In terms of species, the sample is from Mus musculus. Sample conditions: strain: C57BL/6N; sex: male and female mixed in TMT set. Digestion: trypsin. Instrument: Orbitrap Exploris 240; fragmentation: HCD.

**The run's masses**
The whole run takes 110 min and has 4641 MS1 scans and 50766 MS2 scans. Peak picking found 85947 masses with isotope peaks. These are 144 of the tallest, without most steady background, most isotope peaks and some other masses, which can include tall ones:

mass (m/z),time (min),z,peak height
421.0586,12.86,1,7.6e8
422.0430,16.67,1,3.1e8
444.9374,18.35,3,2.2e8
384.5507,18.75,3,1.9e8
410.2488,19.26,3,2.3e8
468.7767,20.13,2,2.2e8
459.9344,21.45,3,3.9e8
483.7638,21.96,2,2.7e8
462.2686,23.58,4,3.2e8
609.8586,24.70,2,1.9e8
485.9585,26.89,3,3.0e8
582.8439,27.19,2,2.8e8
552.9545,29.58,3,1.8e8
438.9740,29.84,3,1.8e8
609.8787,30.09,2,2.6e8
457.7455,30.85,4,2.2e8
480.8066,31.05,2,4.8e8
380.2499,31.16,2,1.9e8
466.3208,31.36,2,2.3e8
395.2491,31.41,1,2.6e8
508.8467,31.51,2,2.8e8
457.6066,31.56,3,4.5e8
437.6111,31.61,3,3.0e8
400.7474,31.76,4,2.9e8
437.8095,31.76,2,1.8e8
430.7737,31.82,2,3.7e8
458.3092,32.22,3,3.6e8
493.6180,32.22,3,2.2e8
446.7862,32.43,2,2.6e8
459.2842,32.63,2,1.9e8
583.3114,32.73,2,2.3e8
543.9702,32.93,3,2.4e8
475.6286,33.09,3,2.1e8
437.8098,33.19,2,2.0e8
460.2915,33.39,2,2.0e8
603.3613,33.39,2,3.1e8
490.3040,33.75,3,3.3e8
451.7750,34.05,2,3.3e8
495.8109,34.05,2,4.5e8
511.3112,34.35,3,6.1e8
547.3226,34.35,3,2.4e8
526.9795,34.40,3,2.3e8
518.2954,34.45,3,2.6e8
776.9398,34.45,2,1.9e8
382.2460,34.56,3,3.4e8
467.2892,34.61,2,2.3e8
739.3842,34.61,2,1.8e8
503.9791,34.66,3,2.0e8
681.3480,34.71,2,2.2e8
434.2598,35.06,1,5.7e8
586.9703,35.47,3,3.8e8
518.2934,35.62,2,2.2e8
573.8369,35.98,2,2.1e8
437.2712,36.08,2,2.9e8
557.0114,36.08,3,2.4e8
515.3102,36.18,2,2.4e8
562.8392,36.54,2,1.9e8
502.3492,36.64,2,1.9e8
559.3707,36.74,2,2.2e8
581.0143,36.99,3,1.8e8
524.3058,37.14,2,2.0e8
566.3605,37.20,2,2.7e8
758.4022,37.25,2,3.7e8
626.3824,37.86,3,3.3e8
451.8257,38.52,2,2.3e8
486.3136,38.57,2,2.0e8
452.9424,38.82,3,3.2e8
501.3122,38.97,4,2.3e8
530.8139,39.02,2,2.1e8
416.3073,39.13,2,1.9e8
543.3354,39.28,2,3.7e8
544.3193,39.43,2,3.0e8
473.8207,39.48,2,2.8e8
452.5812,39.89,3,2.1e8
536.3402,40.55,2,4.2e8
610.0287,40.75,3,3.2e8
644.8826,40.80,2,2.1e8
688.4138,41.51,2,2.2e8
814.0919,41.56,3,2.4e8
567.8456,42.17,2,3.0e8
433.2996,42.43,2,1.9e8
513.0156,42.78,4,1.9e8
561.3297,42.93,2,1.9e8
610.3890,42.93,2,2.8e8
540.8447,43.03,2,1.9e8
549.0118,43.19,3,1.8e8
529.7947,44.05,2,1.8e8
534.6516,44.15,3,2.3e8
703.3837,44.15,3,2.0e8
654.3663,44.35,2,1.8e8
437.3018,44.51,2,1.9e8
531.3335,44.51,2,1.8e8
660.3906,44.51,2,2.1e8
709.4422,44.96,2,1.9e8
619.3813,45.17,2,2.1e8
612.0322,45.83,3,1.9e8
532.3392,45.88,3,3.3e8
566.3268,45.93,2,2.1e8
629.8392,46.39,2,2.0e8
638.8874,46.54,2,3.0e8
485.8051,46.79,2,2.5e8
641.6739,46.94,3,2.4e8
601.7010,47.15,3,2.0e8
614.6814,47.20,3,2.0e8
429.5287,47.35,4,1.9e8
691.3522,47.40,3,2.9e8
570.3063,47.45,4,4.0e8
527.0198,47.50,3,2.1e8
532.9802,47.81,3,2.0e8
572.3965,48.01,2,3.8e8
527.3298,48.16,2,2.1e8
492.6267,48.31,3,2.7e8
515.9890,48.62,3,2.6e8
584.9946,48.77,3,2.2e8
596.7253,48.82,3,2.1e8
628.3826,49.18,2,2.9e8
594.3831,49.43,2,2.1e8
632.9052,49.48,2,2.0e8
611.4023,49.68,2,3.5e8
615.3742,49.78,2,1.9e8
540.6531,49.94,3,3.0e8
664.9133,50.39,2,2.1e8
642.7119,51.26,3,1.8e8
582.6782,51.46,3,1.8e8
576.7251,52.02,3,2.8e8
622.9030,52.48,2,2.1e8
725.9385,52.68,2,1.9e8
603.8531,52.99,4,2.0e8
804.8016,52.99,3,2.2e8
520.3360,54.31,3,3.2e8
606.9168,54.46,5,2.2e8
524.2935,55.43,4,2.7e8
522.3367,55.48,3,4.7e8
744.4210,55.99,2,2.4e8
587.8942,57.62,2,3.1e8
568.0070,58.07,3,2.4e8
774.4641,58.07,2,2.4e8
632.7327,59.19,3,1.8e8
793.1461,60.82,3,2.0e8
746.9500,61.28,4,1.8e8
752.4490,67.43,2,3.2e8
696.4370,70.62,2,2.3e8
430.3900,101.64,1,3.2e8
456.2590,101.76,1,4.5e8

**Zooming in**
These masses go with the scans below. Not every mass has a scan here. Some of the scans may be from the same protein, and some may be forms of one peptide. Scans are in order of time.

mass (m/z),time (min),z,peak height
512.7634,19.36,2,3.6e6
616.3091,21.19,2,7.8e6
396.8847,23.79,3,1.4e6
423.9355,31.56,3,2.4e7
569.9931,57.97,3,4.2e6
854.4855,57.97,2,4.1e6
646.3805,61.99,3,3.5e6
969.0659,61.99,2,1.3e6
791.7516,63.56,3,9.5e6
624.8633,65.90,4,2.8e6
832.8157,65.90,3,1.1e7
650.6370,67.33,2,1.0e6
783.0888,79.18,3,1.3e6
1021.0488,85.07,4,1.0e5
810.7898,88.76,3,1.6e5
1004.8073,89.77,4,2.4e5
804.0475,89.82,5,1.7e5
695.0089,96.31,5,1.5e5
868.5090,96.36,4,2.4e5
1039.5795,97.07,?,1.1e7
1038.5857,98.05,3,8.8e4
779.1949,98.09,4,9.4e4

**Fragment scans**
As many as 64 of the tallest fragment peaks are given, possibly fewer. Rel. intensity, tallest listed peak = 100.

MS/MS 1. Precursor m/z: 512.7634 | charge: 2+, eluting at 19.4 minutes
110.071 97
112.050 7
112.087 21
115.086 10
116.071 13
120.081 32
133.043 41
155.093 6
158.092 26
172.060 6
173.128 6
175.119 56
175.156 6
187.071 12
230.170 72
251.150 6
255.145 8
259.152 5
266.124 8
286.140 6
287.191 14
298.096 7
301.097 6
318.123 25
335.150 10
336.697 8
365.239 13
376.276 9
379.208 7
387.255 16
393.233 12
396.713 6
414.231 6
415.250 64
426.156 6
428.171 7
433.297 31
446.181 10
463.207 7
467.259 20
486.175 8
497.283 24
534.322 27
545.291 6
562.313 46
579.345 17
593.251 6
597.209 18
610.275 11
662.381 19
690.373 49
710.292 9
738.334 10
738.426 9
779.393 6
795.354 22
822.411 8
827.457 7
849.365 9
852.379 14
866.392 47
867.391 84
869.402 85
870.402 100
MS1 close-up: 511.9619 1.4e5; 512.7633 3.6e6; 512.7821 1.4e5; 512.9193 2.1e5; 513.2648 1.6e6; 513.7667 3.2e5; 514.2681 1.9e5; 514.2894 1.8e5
Candidates, best first:
1) [+229.1629]-GFQAGC[+57.0215]R - 0.70
2) [+229.1629]-GQFAGC[+57.0215]R - 0.20
From: Abnormal spindle-like microcephaly-associated protein homolog (Aspm, Q8CJ27), if the peptide is right
Peak identities (best match):
mz,ion
112.087,R-NH3 immonium
120.081,F immonium
133.043,C(cam) immonium
158.092,y1-NH3
175.119,y1
230.170,tag ion
287.191,b1
318.123,y2-NH3
335.150,y2
446.181,y4-NH3
463.207,y4
534.322,a3
545.291,b3-NH3
562.313,b3
662.381,a5
690.373,b5
738.334,y6

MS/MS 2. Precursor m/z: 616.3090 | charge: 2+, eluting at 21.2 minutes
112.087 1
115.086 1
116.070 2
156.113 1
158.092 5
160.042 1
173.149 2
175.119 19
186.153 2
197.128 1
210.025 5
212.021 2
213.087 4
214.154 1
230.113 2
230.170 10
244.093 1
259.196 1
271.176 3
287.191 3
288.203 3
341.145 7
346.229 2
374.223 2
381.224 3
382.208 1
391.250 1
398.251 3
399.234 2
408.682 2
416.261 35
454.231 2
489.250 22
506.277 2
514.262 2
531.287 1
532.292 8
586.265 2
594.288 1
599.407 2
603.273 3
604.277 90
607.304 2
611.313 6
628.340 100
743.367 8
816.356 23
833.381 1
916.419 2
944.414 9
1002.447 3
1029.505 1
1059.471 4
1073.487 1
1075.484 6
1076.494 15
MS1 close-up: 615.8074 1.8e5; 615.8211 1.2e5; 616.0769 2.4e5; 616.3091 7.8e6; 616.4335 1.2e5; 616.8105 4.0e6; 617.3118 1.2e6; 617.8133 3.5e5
Candidates, best first:
1) [+229.1629]-GSDDPDQIR - 0.99
From: Carboxylesterase 1F (Ces1f, Q91WU0)
Peak identities:
mz,ion
112.087,R-NH3 immonium
158.092,y1-NH3
175.119,y1
213.087,int. DP
230.170,tag ion
244.093,int. DQ
259.196,a1
271.176,y2-NH3
287.191,b1
288.203,y2
341.145,int. PDQ
346.229,a2
374.223,b2
398.251,y3-H2O
399.234,y3-NH3
416.261,y3
454.231,int. PDQI
489.250,b3
514.262,y4-NH3
531.287,y4
586.265,b4-H2O
604.277,b4
607.304,prec-H2O(2+)
611.313,y5-NH3
628.340,y5
743.367,y6
816.356,b6
916.419,a7
944.414,b7

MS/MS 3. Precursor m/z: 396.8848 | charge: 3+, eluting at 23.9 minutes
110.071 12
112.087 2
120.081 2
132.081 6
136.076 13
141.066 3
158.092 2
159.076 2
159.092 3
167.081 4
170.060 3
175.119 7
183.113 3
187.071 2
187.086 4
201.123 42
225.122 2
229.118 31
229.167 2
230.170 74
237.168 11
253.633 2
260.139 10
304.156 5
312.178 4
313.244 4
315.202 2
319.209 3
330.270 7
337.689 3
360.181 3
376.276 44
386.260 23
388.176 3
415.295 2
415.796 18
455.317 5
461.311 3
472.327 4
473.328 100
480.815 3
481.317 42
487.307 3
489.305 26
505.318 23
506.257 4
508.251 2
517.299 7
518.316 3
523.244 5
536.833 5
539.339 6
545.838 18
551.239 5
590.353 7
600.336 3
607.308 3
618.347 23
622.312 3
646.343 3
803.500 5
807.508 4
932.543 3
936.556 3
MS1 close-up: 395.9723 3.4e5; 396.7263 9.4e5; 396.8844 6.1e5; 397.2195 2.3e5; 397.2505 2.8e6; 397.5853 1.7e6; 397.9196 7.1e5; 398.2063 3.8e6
Candidates, best first:
1) RC[+57.0215]AYVYK[+229.1629] - 0.75
From: Large ribosomal subunit protein eL33 (Rpl35a, O55142), if the peptide is right
Peak identities:
mz,ion
112.087,R-NH3 immonium
136.076,Y immonium
230.170,tag ion
360.181,a3
376.276,y1
388.176,b3
523.244,a4
539.339,y2
551.239,b4

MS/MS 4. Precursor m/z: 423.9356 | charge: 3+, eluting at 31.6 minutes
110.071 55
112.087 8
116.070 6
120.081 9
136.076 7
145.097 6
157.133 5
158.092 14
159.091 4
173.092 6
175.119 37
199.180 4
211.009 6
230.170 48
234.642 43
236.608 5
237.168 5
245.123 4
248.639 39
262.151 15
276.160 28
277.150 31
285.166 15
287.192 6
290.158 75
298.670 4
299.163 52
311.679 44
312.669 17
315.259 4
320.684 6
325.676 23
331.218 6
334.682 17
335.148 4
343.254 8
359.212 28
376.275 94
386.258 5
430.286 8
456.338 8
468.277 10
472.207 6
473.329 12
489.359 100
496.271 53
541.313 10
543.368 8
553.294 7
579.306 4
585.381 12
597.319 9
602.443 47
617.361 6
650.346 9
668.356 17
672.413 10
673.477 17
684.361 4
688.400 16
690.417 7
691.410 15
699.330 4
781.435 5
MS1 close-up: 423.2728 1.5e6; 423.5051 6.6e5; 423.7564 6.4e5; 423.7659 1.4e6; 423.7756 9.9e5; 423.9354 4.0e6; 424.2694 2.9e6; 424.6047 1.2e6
Candidates, best first:
1) [+229.1629]-EHTALLK[+229.1629] - 0.99
From: Large ribosomal subunit protein eL33 (Rpl35a, O55142)
Peak identities:
mz,ion
110.071,H immonium
145.097,int. TA-CO
173.092,int. TA
230.170,tag ion
248.639,b2(2+)
290.158,b3-H2O(2+)
299.163,b3(2+)
325.676,b4-H2O(2+)
331.218,a1
334.682,b4(2+)
359.212,b1
376.275,y1
468.277,a2
489.359,y2
496.271,b2
579.306,b3-H2O
597.319,b3
602.443,y3
650.346,b4-H2O
668.356,b4
673.477,y4
781.435,b5

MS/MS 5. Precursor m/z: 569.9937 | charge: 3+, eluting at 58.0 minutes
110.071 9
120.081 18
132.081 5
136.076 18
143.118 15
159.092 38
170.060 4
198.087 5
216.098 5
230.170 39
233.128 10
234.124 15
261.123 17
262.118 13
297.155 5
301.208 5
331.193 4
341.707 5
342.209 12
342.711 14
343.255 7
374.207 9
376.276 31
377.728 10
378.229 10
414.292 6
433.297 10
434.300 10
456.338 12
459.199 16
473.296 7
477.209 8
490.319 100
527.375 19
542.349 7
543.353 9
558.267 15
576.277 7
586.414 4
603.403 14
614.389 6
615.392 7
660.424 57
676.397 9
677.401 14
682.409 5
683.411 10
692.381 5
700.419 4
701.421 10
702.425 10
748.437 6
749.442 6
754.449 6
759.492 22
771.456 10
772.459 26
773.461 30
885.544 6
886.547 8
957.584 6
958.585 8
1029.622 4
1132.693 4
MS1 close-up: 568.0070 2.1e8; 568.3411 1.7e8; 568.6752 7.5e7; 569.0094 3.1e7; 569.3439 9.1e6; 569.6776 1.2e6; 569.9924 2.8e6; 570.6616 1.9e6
Candidates, best first:
1) NFNTVPYIVGINK[+229.1629] - 0.99
From: Carboxylesterase 1F (Ces1f, Q91WU0) (or a close relative)
Peak identities:
mz,ion
120.081,F immonium
136.076,Y immonium
198.087,int. NT-H2O
216.098,int. NT
230.170,tag ion
233.128,int. PY-CO
234.124,a2
261.123,int. PY
262.118,b2
374.207,int. PYI
376.276,y1
459.199,b4-H2O
473.296,y2-NH3
477.209,b4
490.319,y2
558.267,b5-H2O
576.277,b5
603.403,y3
660.424,y4
759.492,y5
1132.693,y8

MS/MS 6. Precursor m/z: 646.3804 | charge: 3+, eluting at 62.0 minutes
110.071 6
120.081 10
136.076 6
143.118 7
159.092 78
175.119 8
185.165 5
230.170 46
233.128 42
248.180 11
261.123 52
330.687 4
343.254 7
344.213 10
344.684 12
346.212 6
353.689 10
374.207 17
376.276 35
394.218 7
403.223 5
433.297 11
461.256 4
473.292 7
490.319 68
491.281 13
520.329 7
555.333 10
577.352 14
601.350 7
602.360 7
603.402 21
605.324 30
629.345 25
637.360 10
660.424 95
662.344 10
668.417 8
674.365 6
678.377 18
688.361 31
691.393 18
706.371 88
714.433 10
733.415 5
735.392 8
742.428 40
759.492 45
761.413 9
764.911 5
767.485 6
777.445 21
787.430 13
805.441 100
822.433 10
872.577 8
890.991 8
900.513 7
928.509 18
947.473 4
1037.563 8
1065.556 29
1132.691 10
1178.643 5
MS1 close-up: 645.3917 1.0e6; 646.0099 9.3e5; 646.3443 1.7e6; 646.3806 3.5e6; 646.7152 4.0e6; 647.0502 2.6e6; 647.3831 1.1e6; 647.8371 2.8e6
Against scan 5, this peptide measures about 229.16 Da heavier. The peaks in common include scan 5's y1, y2, y3, y4, y5 and y8. Moved by the same mass: scan 5's b2 to 491.281, b4 to 706.371, b5 to 805.441.
Candidates, best first:
1) [+229.1629]-NFNTVPYIVGINK[+229.1629] - 0.99
From: Carboxylesterase 1F (Ces1f, Q91WU0) (or a close relative)
Peak identities:
mz,ion
120.081,F immonium
136.076,Y immonium
230.170,tag ion
233.128,int. PY-CO
261.123,int. PY
344.213,b1
374.207,int. PYI
376.276,y1
473.292,y2-NH3
490.319,y2
491.281,b2
603.402,y3
605.324,b3
660.424,y4
678.377,a4
688.361,b4-H2O
706.371,b4
759.492,y5
777.445,a5
787.430,b5-H2O
805.441,b5
872.577,y6
1037.563,a7
1065.556,b7
1132.691,y8
1178.643,b8

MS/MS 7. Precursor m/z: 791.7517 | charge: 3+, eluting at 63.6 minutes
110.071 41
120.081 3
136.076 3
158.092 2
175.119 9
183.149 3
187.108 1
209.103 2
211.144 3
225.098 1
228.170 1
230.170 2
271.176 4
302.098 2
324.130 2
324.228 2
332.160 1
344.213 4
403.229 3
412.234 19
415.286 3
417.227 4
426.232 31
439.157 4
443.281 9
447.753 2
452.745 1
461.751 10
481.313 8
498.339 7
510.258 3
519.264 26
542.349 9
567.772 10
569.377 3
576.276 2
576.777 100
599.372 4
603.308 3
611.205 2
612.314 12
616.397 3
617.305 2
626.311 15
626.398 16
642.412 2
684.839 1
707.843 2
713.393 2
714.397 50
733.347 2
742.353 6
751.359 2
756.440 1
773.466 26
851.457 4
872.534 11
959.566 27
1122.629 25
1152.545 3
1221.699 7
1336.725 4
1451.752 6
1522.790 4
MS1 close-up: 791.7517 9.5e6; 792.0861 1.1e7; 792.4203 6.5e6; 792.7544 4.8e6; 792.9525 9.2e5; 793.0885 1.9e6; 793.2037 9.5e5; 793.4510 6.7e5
Candidates, best first:
1) [+229.1629]-NVVGDHADDVYSVFGAPILR - 0.99
From: Carboxylesterase 1F (Ces1f, Q91WU0)
Peak identities:
mz,ion
110.071,H immonium
120.081,F immonium
136.076,Y immonium
158.092,y1-NH3
175.119,y1
183.149,int. PI-CO
187.108,int. SV
209.103,int. HA
211.144,int. PI
230.170,tag ion
271.176,y2-NH3
302.098,int. ADD
324.130,int. DHA
324.228,int. PIL
344.213,b1
415.286,a2
417.227,b6-H2O(2+)
426.232,b6(2+)
439.157,int. DHAD
443.281,b2
452.745,b7-H2O(2+)
461.751,b7(2+)
481.313,y4-NH3
498.339,y4
510.258,b8-H2O(2+)
519.264,b8(2+)
542.349,b3
567.772,b9-H2O(2+)
569.377,y5
576.777,b9(2+)
599.372,b4
617.305,b10-H2O(2+)
626.311,b10(2+)
626.398,y6
707.843,b11(2+)
714.397,b5
742.353,b12-H2O(2+)
751.359,b12(2+)
756.440,y7-NH3
773.466,y7
851.457,b6
872.534,y8
959.566,y9
1122.629,y10
1152.545,b9
1221.699,y11
1336.725,y12
1451.752,y13
1522.790,y14

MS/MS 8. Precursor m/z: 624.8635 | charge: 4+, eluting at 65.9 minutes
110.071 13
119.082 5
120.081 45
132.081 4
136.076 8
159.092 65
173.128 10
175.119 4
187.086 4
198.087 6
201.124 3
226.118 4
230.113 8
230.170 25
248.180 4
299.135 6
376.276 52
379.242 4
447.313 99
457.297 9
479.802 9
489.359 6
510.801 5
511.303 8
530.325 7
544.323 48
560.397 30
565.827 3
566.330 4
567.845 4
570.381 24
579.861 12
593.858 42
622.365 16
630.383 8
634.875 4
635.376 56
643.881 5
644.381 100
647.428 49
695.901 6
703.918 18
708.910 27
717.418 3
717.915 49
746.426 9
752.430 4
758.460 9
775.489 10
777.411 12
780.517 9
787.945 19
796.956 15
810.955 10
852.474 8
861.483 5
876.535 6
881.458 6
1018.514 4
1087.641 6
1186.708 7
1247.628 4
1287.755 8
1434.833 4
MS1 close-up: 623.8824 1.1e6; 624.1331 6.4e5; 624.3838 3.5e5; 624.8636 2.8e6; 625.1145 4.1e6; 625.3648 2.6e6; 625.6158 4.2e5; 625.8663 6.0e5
Candidates, best first:
1) [+229.1629]-LK[+229.1629]EEEVTFWTQSLAK[+229.1629] - 0.99
From: Carboxylesterase 1F (Ces1f, Q91WU0)
Peak identities:
mz,ion
120.081,F immonium
159.092,W immonium
173.128,int. VT-CO
201.124,int. VT
230.113,int. TQ
230.170,tag ion
376.276,y1
379.242,y5-H2O(2+)
447.313,y2
479.802,b4(2+)
544.323,b5(2+)
560.397,y3
593.858,b6(2+)
635.376,b7-H2O(2+)
644.381,b7(2+)
647.428,y4
708.910,b8-H2O(2+)
717.915,b8(2+)
758.460,y5-NH3
775.489,y5
810.955,b9(2+)
852.474,b10-H2O(2+)
861.483,b10(2+)
876.535,y6
1087.641,b5
1186.708,b6
1287.755,b7
1434.833,b8

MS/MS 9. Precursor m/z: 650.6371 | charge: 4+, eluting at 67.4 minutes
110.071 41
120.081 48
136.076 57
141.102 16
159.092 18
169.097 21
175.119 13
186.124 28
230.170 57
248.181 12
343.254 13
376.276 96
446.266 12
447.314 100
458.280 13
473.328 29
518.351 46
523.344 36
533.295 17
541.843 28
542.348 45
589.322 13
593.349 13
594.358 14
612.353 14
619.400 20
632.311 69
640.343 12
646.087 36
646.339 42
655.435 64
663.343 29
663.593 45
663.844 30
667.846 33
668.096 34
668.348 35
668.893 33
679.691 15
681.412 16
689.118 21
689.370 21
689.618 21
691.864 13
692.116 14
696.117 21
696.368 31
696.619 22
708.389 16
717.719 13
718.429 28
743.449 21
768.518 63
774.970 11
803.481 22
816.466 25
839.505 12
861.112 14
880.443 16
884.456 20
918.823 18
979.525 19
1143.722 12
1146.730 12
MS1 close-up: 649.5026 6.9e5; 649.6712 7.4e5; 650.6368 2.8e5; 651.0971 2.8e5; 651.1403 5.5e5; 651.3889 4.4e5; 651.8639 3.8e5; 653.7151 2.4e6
Candidates, best first:
1) [+229.1629]-K[+229.1629]IPHEC[+57.0215]LVIGALESAFK[+229.1629] - 0.85
From: Protein phosphatase 1H (Ppm1h, Q3UYC0)
Peak identities:
mz,ion
110.071,H immonium
120.081,F immonium
230.170,tag ion
376.276,y1
446.266,b7(3+)
523.344,y2
612.353,b6(2+)
668.893,b7(2+)
681.412,y4
718.429,b8(2+)
774.970,b9(2+)
803.481,b10(2+)

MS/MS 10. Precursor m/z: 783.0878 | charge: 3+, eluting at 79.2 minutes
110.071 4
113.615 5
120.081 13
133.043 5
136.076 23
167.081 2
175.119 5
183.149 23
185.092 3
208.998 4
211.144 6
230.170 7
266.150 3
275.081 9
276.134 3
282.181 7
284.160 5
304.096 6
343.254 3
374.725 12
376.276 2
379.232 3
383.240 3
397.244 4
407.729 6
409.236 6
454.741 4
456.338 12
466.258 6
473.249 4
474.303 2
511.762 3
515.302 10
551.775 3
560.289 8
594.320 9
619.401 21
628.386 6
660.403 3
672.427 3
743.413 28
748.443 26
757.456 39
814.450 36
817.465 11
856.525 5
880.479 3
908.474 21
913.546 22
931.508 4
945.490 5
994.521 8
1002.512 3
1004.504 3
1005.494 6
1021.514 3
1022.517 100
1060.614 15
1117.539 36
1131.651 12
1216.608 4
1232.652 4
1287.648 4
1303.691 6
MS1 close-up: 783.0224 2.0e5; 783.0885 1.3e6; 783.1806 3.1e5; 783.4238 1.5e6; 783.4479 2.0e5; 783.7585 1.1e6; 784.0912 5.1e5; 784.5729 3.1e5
Candidates, best first:
1) [+229.1629]-EGVLDAMGDVAFGVPSVIVSR - 0.99
From: Carboxylesterase 1F (Ces1f, Q91WU0)
Peak identities:
mz,ion
120.081,F immonium
167.081,int. PS-H2O
175.119,y1
185.092,int. PS
230.170,tag ion
266.150,int. VPS-H2O
276.134,int. AFG
284.160,int. VPS
304.096,int. MGD
379.232,y7(2+)
397.244,int. PSVI
474.303,y4
515.302,b3
628.386,b4
660.403,y6
743.413,b5
757.456,y7
814.450,b6
856.525,y8
908.474,y18-NH3(2+)
913.546,y9
945.490,b7
1002.512,b8
1060.614,y10
1117.539,b9
1131.651,y11
1216.608,b10
1287.648,b11

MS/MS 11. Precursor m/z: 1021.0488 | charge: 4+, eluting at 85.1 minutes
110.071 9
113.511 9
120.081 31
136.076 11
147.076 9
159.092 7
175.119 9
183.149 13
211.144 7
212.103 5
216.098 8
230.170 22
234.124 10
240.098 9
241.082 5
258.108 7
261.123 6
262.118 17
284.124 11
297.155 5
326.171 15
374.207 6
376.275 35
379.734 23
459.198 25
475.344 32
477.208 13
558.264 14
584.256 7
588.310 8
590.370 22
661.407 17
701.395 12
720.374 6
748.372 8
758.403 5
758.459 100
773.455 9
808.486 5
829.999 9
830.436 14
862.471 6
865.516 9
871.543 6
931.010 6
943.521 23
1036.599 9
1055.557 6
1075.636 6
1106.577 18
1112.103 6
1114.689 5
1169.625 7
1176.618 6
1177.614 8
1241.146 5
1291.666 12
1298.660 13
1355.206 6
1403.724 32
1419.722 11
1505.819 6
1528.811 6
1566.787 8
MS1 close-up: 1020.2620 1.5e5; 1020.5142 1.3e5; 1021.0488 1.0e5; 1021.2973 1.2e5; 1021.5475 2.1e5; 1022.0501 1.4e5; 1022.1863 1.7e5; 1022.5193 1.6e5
Compared with scan 5, this peptide measures about 2373.21 Da heavier. The peaks in common include scan 5's b2, b4 and y1.
Candidates, best first:
1) NFNTVPYIVGINK[+229.1629]QEC[+57.0215]GWLLPTMTGFLPADVK[+229.1629] - 0.90
From: Carboxylesterase 1F (Ces1f, Q91WU0)
Peak identities:
mz,ion
120.081,F immonium
136.076,Y immonium
159.092,W immonium
183.149,int. LP-CO
211.144,int. LP
216.098,int. NT
230.170,tag ion
234.124,a2
240.098,int. QE-H2O
258.108,int. QE
261.123,int. PY
262.118,b2
284.124,int. PAD
374.207,int. PYI
376.275,y1
379.734,y5(2+)
459.198,b4-H2O
475.344,y2
477.208,b4
558.264,b5-H2O
590.370,y3
661.407,y4
758.459,y5
871.543,y6
1075.636,y8
1505.819,y12

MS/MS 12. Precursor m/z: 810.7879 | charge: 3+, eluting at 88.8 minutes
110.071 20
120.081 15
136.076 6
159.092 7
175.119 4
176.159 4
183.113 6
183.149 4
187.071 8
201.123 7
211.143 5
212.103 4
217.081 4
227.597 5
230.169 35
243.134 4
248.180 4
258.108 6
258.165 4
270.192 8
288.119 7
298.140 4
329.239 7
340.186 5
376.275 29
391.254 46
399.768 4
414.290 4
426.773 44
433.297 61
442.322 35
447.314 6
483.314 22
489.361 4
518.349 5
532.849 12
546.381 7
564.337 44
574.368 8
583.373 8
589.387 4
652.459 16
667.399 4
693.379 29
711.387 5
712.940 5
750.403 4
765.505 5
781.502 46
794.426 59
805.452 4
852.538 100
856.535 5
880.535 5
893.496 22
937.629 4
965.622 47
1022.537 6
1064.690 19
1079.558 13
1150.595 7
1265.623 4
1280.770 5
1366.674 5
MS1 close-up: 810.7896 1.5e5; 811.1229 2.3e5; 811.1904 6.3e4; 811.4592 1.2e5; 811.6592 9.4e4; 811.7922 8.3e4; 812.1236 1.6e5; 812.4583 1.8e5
Candidates, best first:
1) [+229.1629]-VLPLEALVTDAGEVTEMGK[+229.1629] - 0.99
From: Stalled ribosome sensor GCN1 (Gcn1, E9PVA8)
Peak identities:
mz,ion
183.113,int. VT-H2O
183.149,int. LP-CO
187.071,int. DA
201.123,int. VT
211.143,int. LP
217.081,int. TD
230.169,tag ion
243.134,int. LE
258.108,int. AGE
288.119,int. TDA
329.239,b1
340.186,int. PLE
376.275,y1
433.297,y2
442.322,b2
564.337,y3
652.459,b4
693.379,y4
781.502,b5
794.426,y5
852.538,b6
893.496,y6
937.629,a7
965.622,b7
1022.537,y7
1064.690,b8
1079.558,y8
1150.595,y9
1265.623,y10
1280.770,b10
1366.674,y11

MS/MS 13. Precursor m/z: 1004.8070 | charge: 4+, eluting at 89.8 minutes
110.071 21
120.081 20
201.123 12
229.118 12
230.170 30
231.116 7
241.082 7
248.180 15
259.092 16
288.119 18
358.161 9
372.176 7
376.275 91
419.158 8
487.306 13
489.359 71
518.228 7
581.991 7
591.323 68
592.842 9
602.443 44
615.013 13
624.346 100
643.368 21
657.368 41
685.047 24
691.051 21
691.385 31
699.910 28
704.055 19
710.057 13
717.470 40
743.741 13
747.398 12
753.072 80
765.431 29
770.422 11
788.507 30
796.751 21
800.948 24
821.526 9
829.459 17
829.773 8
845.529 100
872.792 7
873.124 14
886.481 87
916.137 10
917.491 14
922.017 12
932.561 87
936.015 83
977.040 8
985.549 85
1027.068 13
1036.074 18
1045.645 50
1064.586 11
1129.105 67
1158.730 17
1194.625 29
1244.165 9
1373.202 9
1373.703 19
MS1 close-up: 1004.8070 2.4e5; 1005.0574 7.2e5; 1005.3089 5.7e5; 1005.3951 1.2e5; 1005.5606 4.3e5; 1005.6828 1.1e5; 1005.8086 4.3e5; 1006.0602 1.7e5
Candidates, best first:
1) [+229.1629]-SK[+229.1629]FPEHTIMAGNVVTGEMVEELILSGADIIK[+229.1629] - 0.99
From: GMP reductase 1 (Gmpr, Q9DCZ1)
Peak identities:
mz,ion
110.071,H immonium
120.081,F immonium
201.123,int. VT
229.118,int. VE
230.170,tag ion
231.116,int. MV
241.082,int. EE-H2O
259.092,int. EE
288.119,int. TGE
358.161,int. VEE
372.176,int. EEL
376.275,y1
419.158,int. TGEM
489.359,y2
591.323,b12(3+)
592.842,b6(2+)
602.443,y3
624.346,b13(3+)
643.368,b7(2+)
657.368,b14(3+)
691.051,b15(3+)
691.385,b15(3+) M+1
699.910,b8(2+)
710.057,b16(3+)
717.470,y4
753.072,b17(3+)
765.431,b9(2+)
788.507,y5
796.751,b18(3+)
800.948,b10(2+)
821.526,b3
829.459,b11(2+)
829.773,b19(3+)
845.529,y6
872.792,b20(3+)
873.124,b20(3+) M+1
886.481,b12(2+)
932.561,y7
936.015,b13(2+)
977.040,b14-NH3(2+)
985.549,b14(2+)
1027.068,b15-H2O(2+)
1036.074,b15(2+)
1045.645,y8
1064.586,b16(2+)
1129.105,b17(2+)
1158.730,y9
1194.625,b18(2+)
1244.165,b19(2+)
1373.202,b21(2+)
1373.703,b21(2+) M+1

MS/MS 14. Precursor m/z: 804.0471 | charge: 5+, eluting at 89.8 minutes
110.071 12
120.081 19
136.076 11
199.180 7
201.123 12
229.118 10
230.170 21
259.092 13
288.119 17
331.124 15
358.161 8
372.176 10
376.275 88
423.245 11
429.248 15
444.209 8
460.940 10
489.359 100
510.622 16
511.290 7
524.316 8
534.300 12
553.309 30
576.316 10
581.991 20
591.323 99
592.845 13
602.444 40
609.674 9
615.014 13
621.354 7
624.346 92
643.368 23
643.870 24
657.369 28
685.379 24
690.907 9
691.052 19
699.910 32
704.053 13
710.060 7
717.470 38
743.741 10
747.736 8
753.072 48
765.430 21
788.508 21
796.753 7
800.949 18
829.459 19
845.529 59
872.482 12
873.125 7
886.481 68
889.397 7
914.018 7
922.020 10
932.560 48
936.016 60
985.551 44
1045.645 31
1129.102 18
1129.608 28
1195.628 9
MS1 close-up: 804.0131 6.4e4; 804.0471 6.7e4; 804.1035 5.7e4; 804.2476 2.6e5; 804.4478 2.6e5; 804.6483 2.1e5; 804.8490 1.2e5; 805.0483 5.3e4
Same neutral mass as scan 13, in a different charge state and at about the same time. The peaks in common include that scan's y1, y2, y3, y4, y5, y6, y7 and y8.
Candidates, best first:
1) [+229.1629]-SK[+229.1629]FPEHTIMAGNVVTGEMVEELILSGADIIK[+229.1629] - 0.99
From: GMP reductase 1 (Gmpr, Q9DCZ1)
Peak identities:
mz,ion
110.071,H immonium
120.081,F immonium
201.123,int. VT
229.118,int. VE
230.170,tag ion
259.092,int. EE
288.119,int. TGE
331.124,int. SGAD
358.161,int. VEE
372.176,int. EEL
376.275,y1
429.248,b7(3+)
489.359,y2
510.622,b9(3+)
524.316,b5(2+)
534.300,b10(3+)
553.309,b11(3+)
591.323,b12(3+)
592.845,b6(2+)
602.444,y3
624.346,b13(3+)
643.368,b7(2+)
643.870,b7(2+) M+1
657.369,b14(3+)
690.907,b8-H2O(2+)
691.052,b15(3+)
699.910,b8(2+)
710.060,b16(3+)
717.470,y4
753.072,b17(3+)
765.430,b9(2+)
788.508,y5
796.753,b18(3+)
800.949,b10(2+)
829.459,b11(2+)
845.529,y6
886.481,b12(2+)
932.560,y7
936.016,b13(2+)
985.551,b14(2+)
1045.645,y8
1129.102,b17(2+)
1129.608,b17(2+) M+1

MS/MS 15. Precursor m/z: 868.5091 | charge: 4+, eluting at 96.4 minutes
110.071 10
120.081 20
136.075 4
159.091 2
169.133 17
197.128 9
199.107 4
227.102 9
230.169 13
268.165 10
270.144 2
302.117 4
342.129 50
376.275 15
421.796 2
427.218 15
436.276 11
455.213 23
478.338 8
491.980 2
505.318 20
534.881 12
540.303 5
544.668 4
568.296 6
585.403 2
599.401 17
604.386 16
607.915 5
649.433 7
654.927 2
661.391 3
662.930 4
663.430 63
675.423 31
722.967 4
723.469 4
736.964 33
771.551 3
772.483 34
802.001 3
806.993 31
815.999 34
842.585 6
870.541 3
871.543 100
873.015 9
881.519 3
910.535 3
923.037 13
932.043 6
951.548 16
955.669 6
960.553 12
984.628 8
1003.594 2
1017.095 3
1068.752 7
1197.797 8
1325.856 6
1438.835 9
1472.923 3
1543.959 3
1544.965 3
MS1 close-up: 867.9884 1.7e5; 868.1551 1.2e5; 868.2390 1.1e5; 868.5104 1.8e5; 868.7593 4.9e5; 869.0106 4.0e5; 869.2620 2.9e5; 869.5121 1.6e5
Candidates, best first:
1) [+229.1629]-K[+229.1629]AIALLEQFASMTGIPEDIIPVAVEK[+229.1629] - 0.99
From: Carboxylesterase 1F (Ces1f, Q91WU0)
Peak identities:
mz,ion
120.081,F immonium
169.133,int. PV-CO
197.128,int. PV
199.107,int. PE-CO
227.102,int. PE
230.169,tag ion
268.165,int. GIP
342.129,int. PED
376.275,y1
421.796,b4(2+)
436.276,y6(2+)
455.213,int. IPED
478.338,b5(2+)
505.318,y2
534.881,b6(2+)
568.296,int. PEDII
599.401,b7(2+)
604.386,y3
663.430,b8(2+)
675.423,y4
736.964,b9(2+)
771.551,b3
772.483,b10(2+)
806.993,b11-H2O(2+)
815.999,b11(2+)
842.585,b4
871.543,y6
881.519,b12(2+)
923.037,b13-H2O(2+)
932.043,b13(2+)
951.548,b14-H2O(2+)
955.669,b5
960.553,b14(2+)
984.628,y7
1017.095,b15(2+)
1068.752,b6
1197.797,b7
1325.856,b8
1438.835,y11
1472.923,b9
1543.959,b10
1544.965,b10 M+1

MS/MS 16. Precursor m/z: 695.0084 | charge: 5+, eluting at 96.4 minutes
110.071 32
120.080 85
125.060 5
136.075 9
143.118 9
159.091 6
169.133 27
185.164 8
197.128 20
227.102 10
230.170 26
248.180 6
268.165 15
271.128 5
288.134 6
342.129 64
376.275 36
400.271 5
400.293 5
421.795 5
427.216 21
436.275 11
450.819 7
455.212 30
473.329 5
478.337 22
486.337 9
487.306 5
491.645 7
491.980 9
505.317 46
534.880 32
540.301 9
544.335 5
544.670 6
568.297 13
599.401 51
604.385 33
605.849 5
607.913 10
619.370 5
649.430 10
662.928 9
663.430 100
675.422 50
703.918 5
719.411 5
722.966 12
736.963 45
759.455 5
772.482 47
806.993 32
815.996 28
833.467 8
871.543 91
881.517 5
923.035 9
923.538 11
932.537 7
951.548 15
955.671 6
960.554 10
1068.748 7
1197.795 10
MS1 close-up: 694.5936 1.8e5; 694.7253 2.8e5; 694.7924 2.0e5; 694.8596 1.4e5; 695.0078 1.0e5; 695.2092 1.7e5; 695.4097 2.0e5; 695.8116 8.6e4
Same neutral mass as scan 15, at another charge and at about the same time. The peaks in common include scan 15's b12(2+), b14(2+), y1, y2, y3, y4, y6 and y6(2+).
Candidates, best first:
1) [+229.1629]-K[+229.1629]AIALLEQFASMTGIPEDIIPVAVEK[+229.1629] - 0.99
From: Carboxylesterase 1F (Ces1f, Q91WU0)
Peak identities:
mz,ion
120.080,F immonium
169.133,int. PV-CO
197.128,int. PV
227.102,int. PE
230.170,tag ion
268.165,int. GIP
342.129,int. PED
376.275,y1
421.795,b4(2+)
436.275,y6(2+)
455.212,int. IPED
478.337,b5(2+)
487.306,y2-H2O
505.317,y2
534.880,b6(2+)
568.297,int. PEDII
599.401,b7(2+)
604.385,y3
663.430,b8(2+)
675.422,y4
736.963,b9(2+)
772.482,b10(2+)
806.993,b11-H2O(2+)
815.996,b11(2+)
871.543,y6
881.517,b12(2+)
923.035,b13-H2O(2+)
923.538,b13-H2O(2+) M+1
951.548,b14-H2O(2+)
955.671,b5
960.554,b14(2+)
1068.748,b6
1197.795,b7

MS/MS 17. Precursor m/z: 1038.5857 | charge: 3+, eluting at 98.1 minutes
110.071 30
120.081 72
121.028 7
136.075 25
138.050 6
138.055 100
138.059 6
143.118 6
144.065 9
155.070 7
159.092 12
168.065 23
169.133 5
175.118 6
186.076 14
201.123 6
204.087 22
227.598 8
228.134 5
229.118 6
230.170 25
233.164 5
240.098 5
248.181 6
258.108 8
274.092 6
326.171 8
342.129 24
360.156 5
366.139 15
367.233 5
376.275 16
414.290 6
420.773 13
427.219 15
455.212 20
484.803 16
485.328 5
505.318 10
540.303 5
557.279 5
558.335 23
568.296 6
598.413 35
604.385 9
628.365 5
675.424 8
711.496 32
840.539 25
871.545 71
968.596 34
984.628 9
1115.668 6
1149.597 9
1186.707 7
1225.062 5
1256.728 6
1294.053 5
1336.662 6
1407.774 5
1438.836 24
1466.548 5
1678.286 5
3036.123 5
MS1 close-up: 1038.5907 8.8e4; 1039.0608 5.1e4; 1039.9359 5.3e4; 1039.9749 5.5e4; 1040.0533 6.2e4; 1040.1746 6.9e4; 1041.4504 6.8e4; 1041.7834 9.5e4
Against scan 16, the neutral mass is about 357.27 Da lighter. Shared peaks include scan 16's y1, y2, y3, y4 and y6. Moved by the same mass: scan 16's b5 to 598.413 (b4 here), b7 to 840.539 (b6 here).
Candidates, best first:
1) [+229.1629]-AIALLEQFASMTGIPEDIIPVAVEK[+229.1629] - 0.99
From: Carboxylesterase 1F (Ces1f, Q91WU0)
Peak identities:
mz,ion
120.081,F immonium
230.170,tag ion
342.129,int. PED
367.233,int. PVAV
376.275,y1
414.290,b2
455.212,int. IPED
485.328,b3
505.318,y2
568.296,int. PEDII
598.413,b4
604.385,y3
675.424,y4
711.496,b5
840.539,b6
871.545,y6
968.596,b7
984.628,y7
1115.668,b8
1186.707,b9
1438.836,y11

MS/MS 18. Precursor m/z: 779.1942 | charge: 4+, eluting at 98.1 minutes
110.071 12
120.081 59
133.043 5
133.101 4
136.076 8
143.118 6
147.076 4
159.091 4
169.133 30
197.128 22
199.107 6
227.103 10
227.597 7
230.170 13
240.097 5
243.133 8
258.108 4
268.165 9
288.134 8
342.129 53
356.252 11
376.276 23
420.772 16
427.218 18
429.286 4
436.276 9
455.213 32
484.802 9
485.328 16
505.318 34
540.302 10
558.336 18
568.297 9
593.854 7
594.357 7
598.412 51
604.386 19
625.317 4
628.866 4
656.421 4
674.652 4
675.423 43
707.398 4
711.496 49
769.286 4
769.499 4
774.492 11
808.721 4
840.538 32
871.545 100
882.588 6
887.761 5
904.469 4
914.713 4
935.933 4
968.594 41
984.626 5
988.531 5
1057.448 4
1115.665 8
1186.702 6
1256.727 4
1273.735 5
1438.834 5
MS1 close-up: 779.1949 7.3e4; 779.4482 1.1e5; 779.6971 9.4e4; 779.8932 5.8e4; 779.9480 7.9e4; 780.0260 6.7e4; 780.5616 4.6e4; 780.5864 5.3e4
Same neutral mass as scan 17, in a different charge state and at about the same time. Recurring here: that scan's b9, y1, y2, y3, y4, y6, y7 and y11.
Candidates, best first:
1) [+229.1629]-AIALLEQFASMTGIPEDIIPVAVEK[+229.1629] - 0.99
From: Carboxylesterase 1F (Ces1f, Q91WU0)
Peak identities:
mz,ion
120.081,F immonium
169.133,int. PV-CO
197.128,int. PV
199.107,int. PE-CO
227.103,int. PE
230.170,tag ion
240.097,int. EQ-H2O
243.133,int. LE
258.108,int. EQ
268.165,int. GIP
342.129,int. PED
376.276,y1
436.276,y6(2+)
455.213,int. IPED
485.328,b3
505.318,y2
568.297,int. PEDII
598.412,b4
604.386,y3
675.423,y4
711.496,b5
774.492,y5
840.538,b6
871.545,y6
968.594,b7
984.626,y7
1115.665,b8
1186.702,b9
1273.735,b10
1438.834,y11

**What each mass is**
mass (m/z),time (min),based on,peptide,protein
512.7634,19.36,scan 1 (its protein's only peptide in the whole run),[+229.1629]-GFQAGC[+57.0215]R (uncertain),"Aspm, if the peptide is right (rests on one peptide)"
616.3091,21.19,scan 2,[+229.1629]-GSDDPDQIR,Ces1f
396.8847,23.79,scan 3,RC[+57.0215]AYVYK[+229.1629] (uncertain),"Rpl35a, if the peptide is right"
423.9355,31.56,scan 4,[+229.1629]-EHTALLK[+229.1629],Rpl35a
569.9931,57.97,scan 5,NFNTVPYIVGINK[+229.1629],Ces1f (or a close relative)
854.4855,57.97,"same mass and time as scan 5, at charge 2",NFNTVPYIVGINK[+229.1629],Ces1f (or a close relative)
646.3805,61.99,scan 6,[+229.1629]-NFNTVPYIVGINK[+229.1629],Ces1f (or a close relative)
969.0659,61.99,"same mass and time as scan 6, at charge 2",[+229.1629]-NFNTVPYIVGINK[+229.1629],Ces1f (or a close relative)
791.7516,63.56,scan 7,[+229.1629]-NVVGDHADDVYSVFGAPILR,Ces1f
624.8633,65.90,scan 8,[+229.1629]-LK[+229.1629]EEEVTFWTQSLAK[+229.1629],Ces1f
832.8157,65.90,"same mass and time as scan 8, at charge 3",[+229.1629]-LK[+229.1629]EEEVTFWTQSLAK[+229.1629],Ces1f
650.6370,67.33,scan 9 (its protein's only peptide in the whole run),[+229.1629]-K[+229.1629]IPHEC[+57.0215]LVIGALESAFK[+229.1629],Ppm1h (rests on one peptide)
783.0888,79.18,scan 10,[+229.1629]-EGVLDAMGDVAFGVPSVIVSR,Ces1f
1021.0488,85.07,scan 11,NFNTVPYIVGINK[+229.1629]QEC[+57.0215]GWLLPTMTGFLPADVK[+229.1629],Ces1f
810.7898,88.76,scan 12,[+229.1629]-VLPLEALVTDAGEVTEMGK[+229.1629],Gcn1
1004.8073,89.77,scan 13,[+229.1629]-SK[+229.1629]FPEHTIMAGNVVTGEMVEELILSGADIIK[+229.1629],Gmpr
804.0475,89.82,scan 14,[+229.1629]-SK[+229.1629]FPEHTIMAGNVVTGEMVEELILSGADIIK[+229.1629],Gmpr
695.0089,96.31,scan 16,[+229.1629]-K[+229.1629]AIALLEQFASMTGIPEDIIPVAVEK[+229.1629],Ces1f
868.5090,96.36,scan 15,[+229.1629]-K[+229.1629]AIALLEQFASMTGIPEDIIPVAVEK[+229.1629],Ces1f
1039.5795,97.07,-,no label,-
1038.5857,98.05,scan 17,[+229.1629]-AIALLEQFASMTGIPEDIIPVAVEK[+229.1629],Ces1f
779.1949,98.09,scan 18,[+229.1629]-AIALLEQFASMTGIPEDIIPVAVEK[+229.1629],Ces1f

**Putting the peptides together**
- Scans 2, 5, 6, 7, 8, 10, 11, 15, 16, 17 and 18: 8 peptides of Carboxylesterase 1F (Ces1f, Q91WU0). These scans cover residues 339-370, 375-400, 404-433, 461-480 and 537-551 of its 561 residues. 1 of the peptides could also come from a close relative.